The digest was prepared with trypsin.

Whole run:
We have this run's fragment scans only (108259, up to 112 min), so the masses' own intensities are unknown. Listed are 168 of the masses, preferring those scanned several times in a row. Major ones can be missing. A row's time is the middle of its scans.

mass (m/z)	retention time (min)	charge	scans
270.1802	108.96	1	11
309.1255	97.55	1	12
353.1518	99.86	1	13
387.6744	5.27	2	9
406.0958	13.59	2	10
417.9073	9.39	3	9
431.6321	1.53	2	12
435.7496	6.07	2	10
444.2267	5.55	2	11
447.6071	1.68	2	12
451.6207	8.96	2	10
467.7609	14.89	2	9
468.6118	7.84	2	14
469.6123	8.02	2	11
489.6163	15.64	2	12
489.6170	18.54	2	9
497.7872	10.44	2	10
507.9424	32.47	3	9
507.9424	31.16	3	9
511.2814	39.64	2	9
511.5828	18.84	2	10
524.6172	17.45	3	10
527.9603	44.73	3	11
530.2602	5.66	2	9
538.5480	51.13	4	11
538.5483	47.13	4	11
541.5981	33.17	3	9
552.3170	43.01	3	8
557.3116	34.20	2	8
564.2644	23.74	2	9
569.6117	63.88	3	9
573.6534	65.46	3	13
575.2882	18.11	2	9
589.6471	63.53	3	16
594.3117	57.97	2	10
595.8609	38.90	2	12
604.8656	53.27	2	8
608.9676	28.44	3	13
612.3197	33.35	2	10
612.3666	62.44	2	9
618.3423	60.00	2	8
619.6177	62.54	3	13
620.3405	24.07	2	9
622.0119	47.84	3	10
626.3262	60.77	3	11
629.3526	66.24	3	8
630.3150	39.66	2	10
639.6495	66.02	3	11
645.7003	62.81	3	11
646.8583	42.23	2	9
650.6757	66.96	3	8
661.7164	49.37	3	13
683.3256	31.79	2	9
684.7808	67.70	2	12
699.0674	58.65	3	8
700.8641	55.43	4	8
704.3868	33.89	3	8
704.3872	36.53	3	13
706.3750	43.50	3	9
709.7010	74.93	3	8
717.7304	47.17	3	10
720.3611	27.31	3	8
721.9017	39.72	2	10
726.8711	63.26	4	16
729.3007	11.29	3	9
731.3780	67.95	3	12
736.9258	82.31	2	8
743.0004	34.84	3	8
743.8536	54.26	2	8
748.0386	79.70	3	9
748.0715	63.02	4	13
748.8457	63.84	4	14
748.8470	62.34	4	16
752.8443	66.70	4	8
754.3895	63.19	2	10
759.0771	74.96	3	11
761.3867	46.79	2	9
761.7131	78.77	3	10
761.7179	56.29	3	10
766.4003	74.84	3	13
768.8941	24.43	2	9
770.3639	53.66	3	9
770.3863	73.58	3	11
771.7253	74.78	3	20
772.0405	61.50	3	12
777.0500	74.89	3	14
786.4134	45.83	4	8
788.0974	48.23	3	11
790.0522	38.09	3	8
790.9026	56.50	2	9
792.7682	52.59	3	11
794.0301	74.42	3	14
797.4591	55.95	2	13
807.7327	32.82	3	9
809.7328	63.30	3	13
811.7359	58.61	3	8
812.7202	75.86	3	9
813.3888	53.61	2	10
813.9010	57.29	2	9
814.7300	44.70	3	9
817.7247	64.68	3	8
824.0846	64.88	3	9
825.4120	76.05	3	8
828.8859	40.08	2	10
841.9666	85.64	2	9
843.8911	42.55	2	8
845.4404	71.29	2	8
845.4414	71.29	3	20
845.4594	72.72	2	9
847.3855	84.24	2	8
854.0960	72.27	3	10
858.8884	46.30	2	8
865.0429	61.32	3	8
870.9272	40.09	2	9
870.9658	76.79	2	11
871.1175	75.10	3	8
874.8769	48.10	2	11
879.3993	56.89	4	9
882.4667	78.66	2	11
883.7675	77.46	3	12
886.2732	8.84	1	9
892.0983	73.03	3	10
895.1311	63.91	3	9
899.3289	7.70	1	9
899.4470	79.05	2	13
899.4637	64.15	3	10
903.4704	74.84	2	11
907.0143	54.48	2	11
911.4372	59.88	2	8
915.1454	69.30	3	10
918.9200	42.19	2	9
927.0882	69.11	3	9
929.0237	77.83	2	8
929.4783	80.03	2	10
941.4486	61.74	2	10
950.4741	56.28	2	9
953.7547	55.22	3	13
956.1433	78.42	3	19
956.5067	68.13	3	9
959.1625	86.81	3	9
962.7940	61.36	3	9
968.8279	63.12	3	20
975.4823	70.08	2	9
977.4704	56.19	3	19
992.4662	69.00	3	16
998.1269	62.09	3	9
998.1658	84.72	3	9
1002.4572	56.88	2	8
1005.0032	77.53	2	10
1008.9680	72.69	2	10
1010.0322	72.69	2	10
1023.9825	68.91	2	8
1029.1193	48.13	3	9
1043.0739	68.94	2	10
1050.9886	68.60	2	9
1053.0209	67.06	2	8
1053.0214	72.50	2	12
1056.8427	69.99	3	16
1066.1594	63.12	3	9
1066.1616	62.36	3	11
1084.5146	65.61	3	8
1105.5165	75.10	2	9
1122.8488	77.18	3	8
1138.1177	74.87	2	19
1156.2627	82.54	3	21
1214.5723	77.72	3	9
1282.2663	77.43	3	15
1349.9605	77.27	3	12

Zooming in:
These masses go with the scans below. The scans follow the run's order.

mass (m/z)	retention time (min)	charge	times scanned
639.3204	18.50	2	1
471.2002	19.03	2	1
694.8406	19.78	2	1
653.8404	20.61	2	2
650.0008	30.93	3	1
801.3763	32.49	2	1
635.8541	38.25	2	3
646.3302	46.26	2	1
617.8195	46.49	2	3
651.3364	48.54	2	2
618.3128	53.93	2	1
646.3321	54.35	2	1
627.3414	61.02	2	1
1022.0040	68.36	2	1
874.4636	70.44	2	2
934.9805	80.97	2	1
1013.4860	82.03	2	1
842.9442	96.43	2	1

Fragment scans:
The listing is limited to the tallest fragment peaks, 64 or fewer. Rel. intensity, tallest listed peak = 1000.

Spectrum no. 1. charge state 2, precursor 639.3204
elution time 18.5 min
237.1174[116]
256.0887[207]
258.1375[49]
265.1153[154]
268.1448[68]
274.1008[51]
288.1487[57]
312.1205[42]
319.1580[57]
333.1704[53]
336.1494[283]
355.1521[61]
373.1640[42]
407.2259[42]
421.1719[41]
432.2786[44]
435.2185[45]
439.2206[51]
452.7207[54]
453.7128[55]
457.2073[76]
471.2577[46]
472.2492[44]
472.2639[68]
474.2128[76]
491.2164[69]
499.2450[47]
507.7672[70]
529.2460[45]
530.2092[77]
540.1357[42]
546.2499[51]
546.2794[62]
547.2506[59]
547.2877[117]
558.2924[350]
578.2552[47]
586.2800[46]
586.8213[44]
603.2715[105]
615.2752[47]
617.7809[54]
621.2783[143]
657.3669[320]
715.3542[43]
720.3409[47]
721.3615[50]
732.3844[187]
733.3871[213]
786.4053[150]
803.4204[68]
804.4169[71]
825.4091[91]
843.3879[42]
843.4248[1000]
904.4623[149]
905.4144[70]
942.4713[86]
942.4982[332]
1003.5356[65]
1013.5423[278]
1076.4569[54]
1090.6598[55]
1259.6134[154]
Interpretation: TYAVGEVSPQAR
Match probability: 99%
Other candidates: nothing close
Marked peaks: a2 = 237.12 | b2 = 265.12 | b3 = 336.15 | a4 = 407.23 | b4 = 435.22 | y4 = 471.26 | y5 = 558.29 | b6-H2O = 603.27 | b6 = 621.28 | y6 = 657.37 | b7 = 720.34 | y7 = 786.41 | y8-H2O = 825.41 | y8 = 843.42 | y9 = 942.50 | y10 = 1013.54
Another precursor seems to contribute: DASVTASVVENGK (2+, m/z 638.82): b3 = 274.10 | b5 = 474.21 | y5 = 546.28 | y7 = 732.38 | y8 = 803.42 | y9 = 904.46 | y10 = 1003.54

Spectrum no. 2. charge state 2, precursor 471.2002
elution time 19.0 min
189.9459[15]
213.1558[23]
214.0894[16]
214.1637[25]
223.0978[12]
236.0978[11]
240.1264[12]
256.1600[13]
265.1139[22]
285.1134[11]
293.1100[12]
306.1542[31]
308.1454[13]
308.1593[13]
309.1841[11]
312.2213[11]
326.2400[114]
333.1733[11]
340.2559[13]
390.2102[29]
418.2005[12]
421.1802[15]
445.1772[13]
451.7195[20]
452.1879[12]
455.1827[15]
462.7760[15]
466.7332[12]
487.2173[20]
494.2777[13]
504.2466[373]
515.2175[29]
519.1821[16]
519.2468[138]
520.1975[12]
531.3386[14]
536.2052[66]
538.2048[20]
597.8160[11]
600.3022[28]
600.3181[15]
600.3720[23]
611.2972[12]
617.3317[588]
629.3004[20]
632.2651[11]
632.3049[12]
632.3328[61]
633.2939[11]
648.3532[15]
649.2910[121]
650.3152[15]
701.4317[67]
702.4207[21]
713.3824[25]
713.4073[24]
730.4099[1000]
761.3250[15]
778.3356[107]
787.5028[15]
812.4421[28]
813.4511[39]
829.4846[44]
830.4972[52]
Interpretation: YEIDDMR
Match probability: 90%
Other candidates: nothing close
Marked peaks: a2 = 265.11 | b2 = 293.11 | y2 = 306.15 | y3 = 421.18 | y4-NH3 = 519.18 | y4 = 536.21 | y5-NH3 = 632.27 | y5 = 649.29 | y6 = 778.34

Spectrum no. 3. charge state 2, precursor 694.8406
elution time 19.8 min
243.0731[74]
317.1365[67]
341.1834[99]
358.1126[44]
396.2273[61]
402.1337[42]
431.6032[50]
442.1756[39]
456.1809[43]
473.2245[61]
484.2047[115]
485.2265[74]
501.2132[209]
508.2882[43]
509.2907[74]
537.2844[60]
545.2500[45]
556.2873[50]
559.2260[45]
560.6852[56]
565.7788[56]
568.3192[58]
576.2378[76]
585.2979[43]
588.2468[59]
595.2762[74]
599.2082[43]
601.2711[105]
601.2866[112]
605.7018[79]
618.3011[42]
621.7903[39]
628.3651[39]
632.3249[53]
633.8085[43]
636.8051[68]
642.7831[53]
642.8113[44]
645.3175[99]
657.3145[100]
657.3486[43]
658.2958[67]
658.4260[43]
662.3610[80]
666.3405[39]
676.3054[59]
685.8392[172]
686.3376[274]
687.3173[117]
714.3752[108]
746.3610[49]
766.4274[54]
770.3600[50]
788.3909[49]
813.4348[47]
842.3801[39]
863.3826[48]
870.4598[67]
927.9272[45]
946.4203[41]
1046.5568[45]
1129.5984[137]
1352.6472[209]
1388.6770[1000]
Interpretation: VC[+57.0215]GTTGVIVSAHTS
Match probability: 80%
Other candidates: nothing close
Marked peaks: y5-H2O = 484.20 | b5-H2O = 501.21 | y12-H2O²⁺ = 556.29 | b6 = 576.24 | y6 = 601.29 | y13²⁺ = 645.32 | b7-H2O = 657.31 | precursor-H2O²⁺ = 685.84 | precursor-NH3²⁺ = 686.34 | y7 = 714.38 | b8 = 788.39 | y8 = 813.43 | y9 = 870.46 | y12 = 1129.60 | precursor = 1388.68

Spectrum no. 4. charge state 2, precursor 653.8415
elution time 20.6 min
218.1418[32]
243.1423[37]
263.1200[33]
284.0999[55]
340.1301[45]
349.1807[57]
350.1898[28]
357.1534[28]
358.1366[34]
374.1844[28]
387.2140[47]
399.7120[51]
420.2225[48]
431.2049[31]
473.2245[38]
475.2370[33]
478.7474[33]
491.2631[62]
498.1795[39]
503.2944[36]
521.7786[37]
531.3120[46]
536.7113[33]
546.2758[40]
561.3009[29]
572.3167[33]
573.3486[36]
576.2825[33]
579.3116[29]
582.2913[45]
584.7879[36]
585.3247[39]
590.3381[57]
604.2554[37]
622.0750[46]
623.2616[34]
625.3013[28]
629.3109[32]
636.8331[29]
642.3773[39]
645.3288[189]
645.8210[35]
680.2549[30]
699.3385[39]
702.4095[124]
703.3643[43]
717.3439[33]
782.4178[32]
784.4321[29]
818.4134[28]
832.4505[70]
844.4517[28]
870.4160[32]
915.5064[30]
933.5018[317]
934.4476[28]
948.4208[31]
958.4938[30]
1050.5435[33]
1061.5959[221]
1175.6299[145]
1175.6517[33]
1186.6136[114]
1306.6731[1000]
Interpretation: MNKTELVAAMAK
Match probability: 99%
Other candidates: nothing close
Marked peaks: b3-NH3 = 357.15 | b3 = 374.18 | b7-H2O²⁺ = 399.71 | y4 = 420.22 | b4 = 475.24 | y5 = 491.26 | y10²⁺ = 531.31 | y11-H2O²⁺ = 579.31 | y6 = 590.34 | precursor-NH3²⁺ = 645.33 | b6-H2O = 699.34 | y8 = 832.45 | y9-H2O = 915.51 | y9 = 933.50 | b9 = 958.49 | y10 = 1061.60 | y11 = 1175.65 | precursor = 1306.67

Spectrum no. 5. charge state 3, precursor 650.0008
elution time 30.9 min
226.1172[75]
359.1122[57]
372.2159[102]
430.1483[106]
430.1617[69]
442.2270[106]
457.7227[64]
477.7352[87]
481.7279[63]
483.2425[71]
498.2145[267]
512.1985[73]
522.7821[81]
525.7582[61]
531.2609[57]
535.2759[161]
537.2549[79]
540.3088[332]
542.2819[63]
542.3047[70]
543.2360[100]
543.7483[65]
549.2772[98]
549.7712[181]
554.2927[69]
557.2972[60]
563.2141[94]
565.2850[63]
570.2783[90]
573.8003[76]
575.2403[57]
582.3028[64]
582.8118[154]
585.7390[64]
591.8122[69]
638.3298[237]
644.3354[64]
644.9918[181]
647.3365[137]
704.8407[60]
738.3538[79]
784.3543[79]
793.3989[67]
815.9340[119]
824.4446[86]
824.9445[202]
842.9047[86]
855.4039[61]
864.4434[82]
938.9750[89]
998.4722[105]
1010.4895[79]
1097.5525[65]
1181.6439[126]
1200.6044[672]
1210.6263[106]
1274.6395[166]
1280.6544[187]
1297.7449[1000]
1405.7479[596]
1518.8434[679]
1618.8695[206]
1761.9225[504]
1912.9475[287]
Interpretation: ADNEILQMHDLKPAPGAK
Match probability: 90%
Other candidates: nothing close
Marked peaks: int. APG = 226.12 | y4 = 372.22 | b4 = 430.16 | y6 = 540.31 | b5 = 543.24 | y11-H2O²⁺ = 573.80 | b10-H2O²⁺ = 575.24 | y11²⁺ = 582.81 | y12-NH3²⁺ = 638.33 | precursor-NH3³⁺ = 644.34 | b12²⁺ = 704.84 | y15-NH3²⁺ = 815.93 | y15²⁺ = 824.44 | y17²⁺ = 938.98 | y12-H2O = 1274.64 | y13 = 1405.75 | y14 = 1518.84 | y16 = 1761.92

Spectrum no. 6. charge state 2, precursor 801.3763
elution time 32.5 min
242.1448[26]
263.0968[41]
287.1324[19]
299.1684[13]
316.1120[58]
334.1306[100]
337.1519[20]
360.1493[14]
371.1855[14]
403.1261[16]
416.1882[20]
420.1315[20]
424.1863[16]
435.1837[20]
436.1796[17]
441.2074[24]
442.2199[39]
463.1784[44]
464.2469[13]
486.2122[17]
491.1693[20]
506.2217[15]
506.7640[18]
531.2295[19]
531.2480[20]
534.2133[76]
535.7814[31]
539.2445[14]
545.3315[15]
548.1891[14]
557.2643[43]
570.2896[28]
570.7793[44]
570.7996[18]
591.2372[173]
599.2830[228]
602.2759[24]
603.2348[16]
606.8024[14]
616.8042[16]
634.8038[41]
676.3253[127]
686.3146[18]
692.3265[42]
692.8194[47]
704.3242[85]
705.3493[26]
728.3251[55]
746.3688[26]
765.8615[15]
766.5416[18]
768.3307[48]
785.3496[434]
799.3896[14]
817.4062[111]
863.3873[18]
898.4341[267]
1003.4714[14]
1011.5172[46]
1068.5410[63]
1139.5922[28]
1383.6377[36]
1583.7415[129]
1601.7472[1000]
Interpretation: AFDEAGLIGEGTHER
Match probability: 99%
Other candidates: nothing close
Marked peaks: y2-NH3 = 287.13 | int. DEA = 316.11 | y3-NH3 = 424.19 | a4 = 435.18 | y8-NH3²⁺ = 441.21 | b4 = 463.18 | a5 = 506.22 | b5 = 534.21 | y11²⁺ = 570.29 | b6 = 591.24 | y5 = 599.28 | y12²⁺ = 634.80 | a7 = 676.33 | b7-H2O = 686.31 | y13²⁺ = 692.33 | b7 = 704.32 | y6 = 728.33 | y14²⁺ = 765.86 | y7-NH3 = 768.33 | y7 = 785.35 | b8-H2O = 799.39 | b8 = 817.41 | y8 = 898.43 | b10 = 1003.47 | y9 = 1011.52 | y10 = 1068.54 | y11 = 1139.59 | y13 = 1383.64 | precursor = 1601.75

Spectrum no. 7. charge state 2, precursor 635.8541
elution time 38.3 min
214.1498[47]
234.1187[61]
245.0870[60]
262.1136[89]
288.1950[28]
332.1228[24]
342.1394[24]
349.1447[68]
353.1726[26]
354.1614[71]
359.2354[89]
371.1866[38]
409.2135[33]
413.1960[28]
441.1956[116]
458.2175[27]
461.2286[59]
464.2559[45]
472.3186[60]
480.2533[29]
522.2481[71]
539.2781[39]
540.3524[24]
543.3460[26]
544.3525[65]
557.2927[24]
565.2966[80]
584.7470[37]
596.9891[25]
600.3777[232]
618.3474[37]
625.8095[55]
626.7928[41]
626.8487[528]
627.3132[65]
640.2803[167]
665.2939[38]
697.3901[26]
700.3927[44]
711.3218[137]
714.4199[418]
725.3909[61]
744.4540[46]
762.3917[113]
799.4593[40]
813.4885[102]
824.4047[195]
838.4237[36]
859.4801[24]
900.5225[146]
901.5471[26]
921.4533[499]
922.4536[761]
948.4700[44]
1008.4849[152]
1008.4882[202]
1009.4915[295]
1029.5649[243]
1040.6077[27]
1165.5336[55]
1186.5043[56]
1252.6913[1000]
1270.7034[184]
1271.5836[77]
Interpretation: QIESVNGALALR
Match probability: 99%
Other candidates: nothing close
Marked peaks: a2 = 214.15 | y2 = 288.20 | b3-H2O = 353.17 | b3-NH3 = 354.16 | y3 = 359.24 | b3 = 371.19 | b4-NH3 = 441.20 | b4 = 458.22 | y4 = 472.32 | b5-H2O = 539.28 | y5 = 543.35 | b5 = 557.29 | y6 = 600.38 | precursor-H2O²⁺ = 626.85 | y7-NH3 = 697.39 | b7-NH3 = 711.32 | y7 = 714.42 | y8 = 813.49 | y9 = 900.52 | y10 = 1029.56 | precursor = 1270.70
Another precursor seems to contribute: NFSPLAC[+57.0215]AYAR (2+, m/z 635.30): b3 = 349.14 | y3 = 409.21 | y4 = 480.25 | y5 = 640.28 | y7 = 824.40 | y8 = 921.45 | y9 = 1008.48

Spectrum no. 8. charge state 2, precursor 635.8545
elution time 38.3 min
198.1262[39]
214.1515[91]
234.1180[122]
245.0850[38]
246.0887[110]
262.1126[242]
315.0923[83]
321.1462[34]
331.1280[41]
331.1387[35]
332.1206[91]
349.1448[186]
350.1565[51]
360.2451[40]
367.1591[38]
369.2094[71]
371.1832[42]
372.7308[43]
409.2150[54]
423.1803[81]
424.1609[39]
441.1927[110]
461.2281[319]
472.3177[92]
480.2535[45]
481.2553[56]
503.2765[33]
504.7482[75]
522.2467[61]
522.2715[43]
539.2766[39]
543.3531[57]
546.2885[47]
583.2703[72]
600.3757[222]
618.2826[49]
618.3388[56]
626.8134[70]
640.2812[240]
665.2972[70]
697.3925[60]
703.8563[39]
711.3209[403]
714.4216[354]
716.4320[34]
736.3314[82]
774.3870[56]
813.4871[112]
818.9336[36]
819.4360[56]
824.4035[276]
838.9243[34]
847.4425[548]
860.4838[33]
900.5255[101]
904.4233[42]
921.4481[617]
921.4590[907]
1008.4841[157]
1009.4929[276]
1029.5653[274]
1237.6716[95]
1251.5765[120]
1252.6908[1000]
The same precursor as scan 7 and at about the same time. The peaks in common include scan 7's b3, y4, y5, y6, y7, y8, y9 and y10.
Interpretation: QIESVNGALALR
Match probability: 99%
Other candidates: nothing close
Marked peaks: a2 = 214.15 | b3 = 371.18 | b4-NH3 = 441.19 | y4 = 472.32 | b5-H2O = 539.28 | y5 = 543.35 | y6 = 600.38 | y7-NH3 = 697.39 | b7-NH3 = 711.32 | y7 = 714.42 | y8 = 813.49 | y9 = 900.53 | y10 = 1029.57
Another precursor seems to contribute: NFSPLAC[+57.0215]AYAR (2+, m/z 635.30): b3 = 349.14 | y3 = 409.22 | y4 = 480.25 | y5 = 640.28 | y7 = 824.40 | y8 = 921.45 | y9 = 1008.48

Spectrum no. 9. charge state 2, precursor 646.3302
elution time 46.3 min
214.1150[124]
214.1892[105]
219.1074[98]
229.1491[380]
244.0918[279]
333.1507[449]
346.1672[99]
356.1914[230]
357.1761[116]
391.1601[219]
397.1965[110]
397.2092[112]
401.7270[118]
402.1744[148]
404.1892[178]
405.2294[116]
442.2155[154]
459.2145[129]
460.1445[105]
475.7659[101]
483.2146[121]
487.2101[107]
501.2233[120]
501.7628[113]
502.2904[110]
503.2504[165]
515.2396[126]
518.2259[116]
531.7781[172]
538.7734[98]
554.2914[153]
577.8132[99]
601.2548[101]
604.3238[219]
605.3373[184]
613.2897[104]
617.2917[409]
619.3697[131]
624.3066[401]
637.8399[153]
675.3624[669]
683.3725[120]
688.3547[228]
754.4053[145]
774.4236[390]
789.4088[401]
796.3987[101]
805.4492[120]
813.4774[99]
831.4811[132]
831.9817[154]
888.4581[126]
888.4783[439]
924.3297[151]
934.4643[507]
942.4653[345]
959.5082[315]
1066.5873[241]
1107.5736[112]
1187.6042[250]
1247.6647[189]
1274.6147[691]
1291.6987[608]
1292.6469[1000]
Interpretation: NAFANVASE[+57.0215]LAK
Match probability: 35%
Other candidates: nothing close
Marked peaks: b3 = 333.15 | int. ANVA = 356.19 | b4 = 404.19 | b5 = 518.23 | y5 = 604.32 | b6 = 617.29 | y6 = 675.36 | b7 = 688.35 | y7 = 774.42 | y8 = 888.48 | y9-NH3 = 942.47 | y9 = 959.51

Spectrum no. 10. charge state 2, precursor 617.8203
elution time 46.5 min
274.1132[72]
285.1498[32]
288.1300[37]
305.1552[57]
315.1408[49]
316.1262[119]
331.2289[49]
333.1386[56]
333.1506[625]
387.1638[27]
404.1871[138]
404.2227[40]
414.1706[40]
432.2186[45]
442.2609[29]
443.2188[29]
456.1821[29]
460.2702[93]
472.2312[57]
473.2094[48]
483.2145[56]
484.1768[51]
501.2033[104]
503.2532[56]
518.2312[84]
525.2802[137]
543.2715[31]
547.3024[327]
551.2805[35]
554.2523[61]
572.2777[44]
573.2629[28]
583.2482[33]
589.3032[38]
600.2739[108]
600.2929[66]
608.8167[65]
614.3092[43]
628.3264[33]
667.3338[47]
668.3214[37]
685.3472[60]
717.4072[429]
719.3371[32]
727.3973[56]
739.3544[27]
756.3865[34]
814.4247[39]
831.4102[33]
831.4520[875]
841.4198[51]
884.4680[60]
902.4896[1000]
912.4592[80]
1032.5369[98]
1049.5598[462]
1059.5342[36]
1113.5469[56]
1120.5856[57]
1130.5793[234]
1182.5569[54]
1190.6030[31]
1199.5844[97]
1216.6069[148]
Interpretation: NAFANVASELAK
Match probability: 99%
Other candidates: nothing close
Marked peaks: a3 = 305.16 | b3-H2O = 315.14 | b3-NH3 = 316.13 | y3 = 331.23 | b3 = 333.15 | b4-NH3 = 387.16 | b4 = 404.19 | int. FANV = 432.22 | y4-H2O = 442.26 | y4 = 460.27 | b5-NH3 = 501.20 | b5 = 518.23 | y10²⁺ = 525.28 | y5 = 547.30 | b6-NH3 = 600.27 | precursor-H2O²⁺ = 608.82 | y7 = 717.41 | y8-NH3 = 814.42 | y8 = 831.45 | y9-H2O = 884.47 | y9 = 902.49 | y10-NH3 = 1032.54 | y10 = 1049.56 | y11 = 1120.59

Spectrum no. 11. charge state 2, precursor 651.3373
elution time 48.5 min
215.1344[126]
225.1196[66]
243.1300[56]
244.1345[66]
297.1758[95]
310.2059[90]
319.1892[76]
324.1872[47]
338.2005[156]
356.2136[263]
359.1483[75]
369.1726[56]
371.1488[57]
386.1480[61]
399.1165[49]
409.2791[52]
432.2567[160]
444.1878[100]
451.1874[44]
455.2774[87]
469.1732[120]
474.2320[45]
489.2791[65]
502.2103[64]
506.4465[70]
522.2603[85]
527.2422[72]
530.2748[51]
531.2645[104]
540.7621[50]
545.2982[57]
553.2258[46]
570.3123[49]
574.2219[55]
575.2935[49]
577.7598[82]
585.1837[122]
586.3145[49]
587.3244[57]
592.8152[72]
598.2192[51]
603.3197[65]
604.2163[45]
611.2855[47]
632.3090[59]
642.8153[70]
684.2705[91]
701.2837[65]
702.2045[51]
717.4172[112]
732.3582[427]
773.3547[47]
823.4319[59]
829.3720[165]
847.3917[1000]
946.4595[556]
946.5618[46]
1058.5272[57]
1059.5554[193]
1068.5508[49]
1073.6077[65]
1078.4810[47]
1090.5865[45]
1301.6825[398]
Interpretation: EILVDENGWVK
Match probability: 99%
Other candidates: nothing close
Marked peaks: a2 = 215.13 | b2-H2O = 225.12 | b2 = 243.13 | b3-H2O = 338.20 | b3 = 356.21 | y3 = 432.26 | b4 = 455.28 | y4 = 489.28 | y9²⁺ = 530.27 | b5 = 570.31 | y5 = 603.32 | precursor-NH3²⁺ = 642.82 | y6 = 732.36 | y7-H2O = 829.37 | y7 = 847.39 | y8 = 946.46 | y9 = 1059.56

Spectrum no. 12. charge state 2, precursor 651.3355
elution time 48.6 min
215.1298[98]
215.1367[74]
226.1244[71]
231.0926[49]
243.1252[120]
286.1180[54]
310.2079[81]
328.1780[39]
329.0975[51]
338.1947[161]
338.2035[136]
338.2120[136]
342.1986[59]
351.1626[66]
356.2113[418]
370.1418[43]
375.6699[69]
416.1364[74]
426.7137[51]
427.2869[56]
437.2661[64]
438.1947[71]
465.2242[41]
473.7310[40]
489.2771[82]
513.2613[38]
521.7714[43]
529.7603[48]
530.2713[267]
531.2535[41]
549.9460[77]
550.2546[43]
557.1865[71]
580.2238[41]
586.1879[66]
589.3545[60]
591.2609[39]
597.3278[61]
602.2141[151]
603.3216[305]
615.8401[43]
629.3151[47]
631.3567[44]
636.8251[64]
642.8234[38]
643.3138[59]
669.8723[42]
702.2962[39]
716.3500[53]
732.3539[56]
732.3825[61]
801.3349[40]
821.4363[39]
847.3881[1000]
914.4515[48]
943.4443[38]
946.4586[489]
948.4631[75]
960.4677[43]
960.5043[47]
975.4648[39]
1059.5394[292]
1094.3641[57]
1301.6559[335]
Same precursor as scan 11 and at about the same time. The peaks in common include scan 11's b3, y4, y5, y6, y7, y8, y9 and y9²⁺.
Interpretation: EILVDENGWVK
Match probability: 99%
Other candidates: nothing close
Marked peaks: a2 = 215.14 | b3-H2O = 338.20 | b3 = 356.21 | int. DENG = 416.14 | b4-H2O = 437.27 | y8-NH3²⁺ = 465.22 | y8²⁺ = 473.73 | y4 = 489.28 | y9²⁺ = 530.27 | y5 = 603.32 | precursor-NH3²⁺ = 642.82 | y6 = 732.35 | y7 = 847.39 | y8 = 946.46 | y9 = 1059.54 | precursor = 1301.66

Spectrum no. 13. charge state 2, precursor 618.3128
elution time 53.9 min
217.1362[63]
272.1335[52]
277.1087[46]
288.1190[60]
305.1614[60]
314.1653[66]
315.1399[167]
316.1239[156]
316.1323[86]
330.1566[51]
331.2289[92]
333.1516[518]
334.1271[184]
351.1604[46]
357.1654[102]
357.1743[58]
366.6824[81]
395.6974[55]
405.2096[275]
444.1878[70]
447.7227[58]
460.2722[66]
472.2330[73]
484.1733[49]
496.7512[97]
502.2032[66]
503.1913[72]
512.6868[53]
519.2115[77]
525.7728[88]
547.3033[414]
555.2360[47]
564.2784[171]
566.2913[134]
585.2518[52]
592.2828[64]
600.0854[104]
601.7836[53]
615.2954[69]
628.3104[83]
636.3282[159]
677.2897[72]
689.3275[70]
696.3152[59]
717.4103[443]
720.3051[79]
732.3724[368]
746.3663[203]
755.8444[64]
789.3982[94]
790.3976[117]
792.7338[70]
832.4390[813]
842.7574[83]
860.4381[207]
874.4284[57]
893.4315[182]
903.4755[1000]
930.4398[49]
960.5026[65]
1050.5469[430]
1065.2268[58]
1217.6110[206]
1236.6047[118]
Relative to scan 10, the neutral mass is about 0.99 Da heavier. Recurring here: that scan's b3, y3, y4, y5 and y7. Shifted by that mass, divided by the ion's charge: that scan's b5 to 519.21, y8 to 832.44, y9 to 903.48, y10 to 1050.55, y10²⁺ to 525.77.
Interpretation: NAFAN[+0.9840]VASELAK
Match probability: 99%
Other candidates: nothing close
Marked peaks: int. ASE = 288.12 | a3 = 305.16 | b3-H2O = 315.14 | b3-NH3 = 316.13 | y3 = 331.23 | b3 = 333.15 | int. AN[+0.9840]VA = 357.17 | y4 = 460.27 | b5-NH3 = 502.20 | b5 = 519.21 | y10²⁺ = 525.77 | y5 = 547.30 | b7 = 689.33 | y7 = 717.41 | y8 = 832.44 | y9 = 903.48 | y10 = 1050.55

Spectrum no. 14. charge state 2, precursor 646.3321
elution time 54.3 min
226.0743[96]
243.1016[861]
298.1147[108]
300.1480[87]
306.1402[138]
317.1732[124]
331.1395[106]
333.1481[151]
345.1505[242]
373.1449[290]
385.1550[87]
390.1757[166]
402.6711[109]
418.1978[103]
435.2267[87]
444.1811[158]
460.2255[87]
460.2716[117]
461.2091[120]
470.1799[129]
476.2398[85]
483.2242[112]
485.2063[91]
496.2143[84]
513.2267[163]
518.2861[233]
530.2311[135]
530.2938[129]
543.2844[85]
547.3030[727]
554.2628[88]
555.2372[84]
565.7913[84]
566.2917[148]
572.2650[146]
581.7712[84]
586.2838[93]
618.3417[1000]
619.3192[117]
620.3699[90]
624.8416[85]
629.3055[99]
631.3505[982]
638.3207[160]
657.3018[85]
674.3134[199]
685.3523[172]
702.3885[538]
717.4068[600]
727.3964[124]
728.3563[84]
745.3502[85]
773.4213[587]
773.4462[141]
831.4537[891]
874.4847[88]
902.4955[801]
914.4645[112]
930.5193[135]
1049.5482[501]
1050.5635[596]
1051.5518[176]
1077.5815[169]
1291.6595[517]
Interpretation: [+57.0215]-NAFANVASELAK
Match probability: 25%
Other candidates: nothing close
Marked peaks: b2 = 243.10 | b3-NH3 = 373.14 | b3 = 390.18 | b4-NH3 = 444.18 | y4 = 460.27 | b4 = 461.21 | y5 = 547.30 | y6 = 618.34 | b6-NH3 = 657.30 | b6 = 674.31 | y7 = 717.41 | b7 = 745.35 | y8 = 831.45 | y9 = 902.50 | y10 = 1049.55 | precursor = 1291.66

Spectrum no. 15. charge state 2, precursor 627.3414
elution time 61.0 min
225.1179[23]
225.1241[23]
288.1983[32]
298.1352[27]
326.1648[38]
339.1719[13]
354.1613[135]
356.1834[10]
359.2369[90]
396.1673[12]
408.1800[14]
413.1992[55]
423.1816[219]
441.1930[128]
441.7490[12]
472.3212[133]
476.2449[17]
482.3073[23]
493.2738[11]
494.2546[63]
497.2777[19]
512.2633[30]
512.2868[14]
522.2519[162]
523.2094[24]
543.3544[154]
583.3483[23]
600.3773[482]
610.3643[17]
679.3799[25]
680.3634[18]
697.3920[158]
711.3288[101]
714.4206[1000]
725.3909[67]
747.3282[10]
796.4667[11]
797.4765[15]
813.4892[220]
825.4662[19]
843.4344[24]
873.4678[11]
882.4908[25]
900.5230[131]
Relative to scan 7, this peptide measures about 17.03 Da lighter. The peaks in common include scan 7's y2, y3, y4, y5, y6, y7, y8 and y9. Moved by the same mass: scan 7's b3 to 354.16, b4 to 441.19.
Interpretation: [-17.0265]-QIESVNGALALR
Match probability: 99%
Other candidates: nothing close
Marked peaks: b2 = 225.12 | y2 = 288.20 | a3 = 326.16 | b3 = 354.16 | y3 = 359.24 | a4 = 413.20 | b4-H2O = 423.18 | b4 = 441.19 | y4 = 472.32 | b5-H2O = 522.25 | y5 = 543.35 | y6-NH3 = 583.35 | y6 = 600.38 | y7-NH3 = 697.39 | b7 = 711.33 | y7 = 714.42 | y8-NH3 = 796.47 | y8 = 813.49 | y9-H2O = 882.49 | y9 = 900.52

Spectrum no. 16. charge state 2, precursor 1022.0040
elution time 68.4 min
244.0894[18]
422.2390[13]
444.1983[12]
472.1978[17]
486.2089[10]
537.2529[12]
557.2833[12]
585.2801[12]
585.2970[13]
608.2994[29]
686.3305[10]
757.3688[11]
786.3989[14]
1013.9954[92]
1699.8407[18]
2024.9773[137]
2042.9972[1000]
Interpretation: QDVELTAADLHELADQFK
Match probability: 90%
Other candidates: nothing close
Marked peaks: b2 = 244.09 | y3 = 422.24 | b4 = 472.20 | y4 = 537.25 | b5 = 585.28 | y5 = 608.30 | b6 = 686.33 | b7 = 757.37 | y14²⁺ = 786.40 | precursor = 2043.00

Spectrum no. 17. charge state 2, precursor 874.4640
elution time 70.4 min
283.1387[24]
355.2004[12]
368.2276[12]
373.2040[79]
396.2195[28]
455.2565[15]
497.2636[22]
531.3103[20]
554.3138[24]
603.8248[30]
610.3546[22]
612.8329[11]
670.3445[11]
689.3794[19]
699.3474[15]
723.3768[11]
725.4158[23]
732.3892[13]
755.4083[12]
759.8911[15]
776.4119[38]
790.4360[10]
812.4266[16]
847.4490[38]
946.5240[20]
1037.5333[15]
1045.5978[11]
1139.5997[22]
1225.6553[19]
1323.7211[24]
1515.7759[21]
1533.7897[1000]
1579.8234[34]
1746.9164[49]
Interpretation: TIPQGITAMISYVPEK
Match probability: 90%
Other candidates: nothing close
Marked peaks: int. PQG = 283.14 | y3-H2O = 355.20 | y3 = 373.20 | int. IPQG = 396.22 | y4-NH3 = 455.26 | b5 = 497.26 | b6 = 610.35 | y9 = 1037.53 | y14-H2O = 1515.78 | y14 = 1533.79

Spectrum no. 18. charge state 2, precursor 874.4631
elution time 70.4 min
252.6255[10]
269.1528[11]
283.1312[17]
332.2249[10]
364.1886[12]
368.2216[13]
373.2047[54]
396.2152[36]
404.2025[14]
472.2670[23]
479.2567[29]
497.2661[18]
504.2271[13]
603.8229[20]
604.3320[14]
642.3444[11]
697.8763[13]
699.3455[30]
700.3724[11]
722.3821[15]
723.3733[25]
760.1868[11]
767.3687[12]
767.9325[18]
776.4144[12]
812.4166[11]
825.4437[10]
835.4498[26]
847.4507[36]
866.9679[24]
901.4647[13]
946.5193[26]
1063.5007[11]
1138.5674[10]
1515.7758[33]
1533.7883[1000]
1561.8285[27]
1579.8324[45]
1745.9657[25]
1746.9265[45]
Same precursor as scan 17 and at about the same time. The peaks in common include that scan's b5, y3 and y14.
Interpretation: TIPQGITAMISYVPEK
Match probability: 90%
Other candidates: nothing close
Marked peaks: y3 = 373.20 | y4 = 472.27 | b5-H2O = 479.26 | b5 = 497.27 | y7 = 835.45 | y10 = 1138.57 | y14-H2O = 1515.78 | y14 = 1533.79

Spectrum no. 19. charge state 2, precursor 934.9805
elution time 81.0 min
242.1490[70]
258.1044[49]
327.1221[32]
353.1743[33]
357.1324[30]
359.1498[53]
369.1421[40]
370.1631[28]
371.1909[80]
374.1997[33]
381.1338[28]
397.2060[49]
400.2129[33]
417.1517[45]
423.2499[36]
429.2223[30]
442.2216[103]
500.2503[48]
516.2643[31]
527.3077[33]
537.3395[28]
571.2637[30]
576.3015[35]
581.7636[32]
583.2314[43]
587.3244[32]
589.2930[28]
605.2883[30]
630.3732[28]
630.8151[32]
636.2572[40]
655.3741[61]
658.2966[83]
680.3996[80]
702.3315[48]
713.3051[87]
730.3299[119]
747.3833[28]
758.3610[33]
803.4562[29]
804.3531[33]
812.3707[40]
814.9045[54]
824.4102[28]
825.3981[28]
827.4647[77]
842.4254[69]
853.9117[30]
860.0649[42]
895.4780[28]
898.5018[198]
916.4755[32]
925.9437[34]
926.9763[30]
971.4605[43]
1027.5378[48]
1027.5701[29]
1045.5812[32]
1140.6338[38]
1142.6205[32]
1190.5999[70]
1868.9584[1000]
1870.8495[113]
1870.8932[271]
Interpretation: LQEATDALEAFGSIYLK
Match probability: 99%
Other candidates: nothing close
Marked peaks: b2 = 242.15 | b3 = 371.19 | b4 = 442.22 | b6 = 658.30 | y6 = 680.40 | b8-H2O = 824.41 | b8-NH3 = 825.40 | y7 = 827.46 | b8 = 842.43 | y8 = 898.50 | b9 = 971.46 | y9 = 1027.54 | y10 = 1140.63 | precursor = 1868.96

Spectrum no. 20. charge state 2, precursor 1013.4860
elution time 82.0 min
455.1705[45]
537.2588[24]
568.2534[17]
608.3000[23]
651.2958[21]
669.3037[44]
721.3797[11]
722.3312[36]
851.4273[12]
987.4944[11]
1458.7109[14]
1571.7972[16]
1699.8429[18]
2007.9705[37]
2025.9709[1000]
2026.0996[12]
Compared with scan 16, the neutral mass is about 17.04 Da lighter. Shared peaks include scan 16's y4 and y5. Moved by the same mass: that scan's b4 to 455.17, b5 to 568.25, b6 to 669.30.
Interpretation: [-17.0265]-QDVELTAADLHELADQFK
Match probability: 90%
Other candidates: nothing close
Marked peaks: b4 = 455.17 | y4 = 537.26 | b5 = 568.25 | y5 = 608.30 | b6-H2O = 651.30 | b6 = 669.30 | y6 = 721.38 | b7-H2O = 722.33 | y8 = 987.49 | y13 = 1458.71 | y14 = 1571.80 | precursor = 2025.97

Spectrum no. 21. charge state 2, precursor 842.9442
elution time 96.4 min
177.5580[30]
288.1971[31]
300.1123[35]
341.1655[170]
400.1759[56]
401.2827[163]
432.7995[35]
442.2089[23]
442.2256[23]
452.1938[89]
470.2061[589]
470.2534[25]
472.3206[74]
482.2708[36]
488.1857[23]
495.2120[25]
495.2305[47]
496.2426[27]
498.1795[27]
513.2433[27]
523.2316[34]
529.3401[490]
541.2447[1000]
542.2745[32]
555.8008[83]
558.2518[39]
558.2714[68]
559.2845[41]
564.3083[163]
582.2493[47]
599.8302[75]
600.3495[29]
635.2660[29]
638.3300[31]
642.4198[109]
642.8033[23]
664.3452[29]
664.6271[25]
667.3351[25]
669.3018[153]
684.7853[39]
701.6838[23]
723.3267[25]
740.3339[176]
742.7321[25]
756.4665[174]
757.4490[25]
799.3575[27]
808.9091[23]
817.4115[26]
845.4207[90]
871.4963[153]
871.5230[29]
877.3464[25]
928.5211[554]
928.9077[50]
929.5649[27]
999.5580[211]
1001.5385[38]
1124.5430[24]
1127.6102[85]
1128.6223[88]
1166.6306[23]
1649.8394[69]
Interpretation: SLERAEAGDNLGALVR[+14.0157]
Match probability: 85%
Other candidates: nothing close
Marked peaks: y2 = 288.20 | y3 = 401.28 | y4 = 472.32 | b10-H2O²⁺ = 513.24 | y5 = 529.34 | y11-H2O²⁺ = 555.80 | y6 = 642.42 | b13²⁺ = 642.80 | b6-NH3 = 669.30 | y7 = 756.47 | y8 = 871.50 | y9 = 928.52 | y10 = 999.56 | y11 = 1128.62

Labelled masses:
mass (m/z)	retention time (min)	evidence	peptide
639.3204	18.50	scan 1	TYAVGEVSPQAR
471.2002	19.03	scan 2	YEIDDMR
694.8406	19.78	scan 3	VC[+57.0215]GTTGVIVSAHTS (uncertain)
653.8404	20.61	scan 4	MNKTELVAAMAK
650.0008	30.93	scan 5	ADNEILQMHDLKPAPGAK
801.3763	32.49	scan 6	AFDEAGLIGEGTHER
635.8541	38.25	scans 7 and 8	QIESVNGALALR
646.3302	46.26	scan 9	NAFANVASE[+57.0215]LAK (only a guess)
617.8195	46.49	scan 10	NAFANVASELAK
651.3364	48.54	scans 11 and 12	EILVDENGWVK
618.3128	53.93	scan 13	NAFAN[+0.9840]VASELAK
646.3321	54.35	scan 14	[+57.0215]-NAFANVASELAK (only a guess)
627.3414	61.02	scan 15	[-17.0265]-QIESVNGALALR
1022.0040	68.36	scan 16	QDVELTAADLHELADQFK
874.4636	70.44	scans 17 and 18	TIPQGITAMISYVPEK
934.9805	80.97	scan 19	LQEATDALEAFGSIYLK
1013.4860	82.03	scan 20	[-17.0265]-QDVELTAADLHELADQFK
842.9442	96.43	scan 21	SLERAEAGDNLGALVR[+14.0157]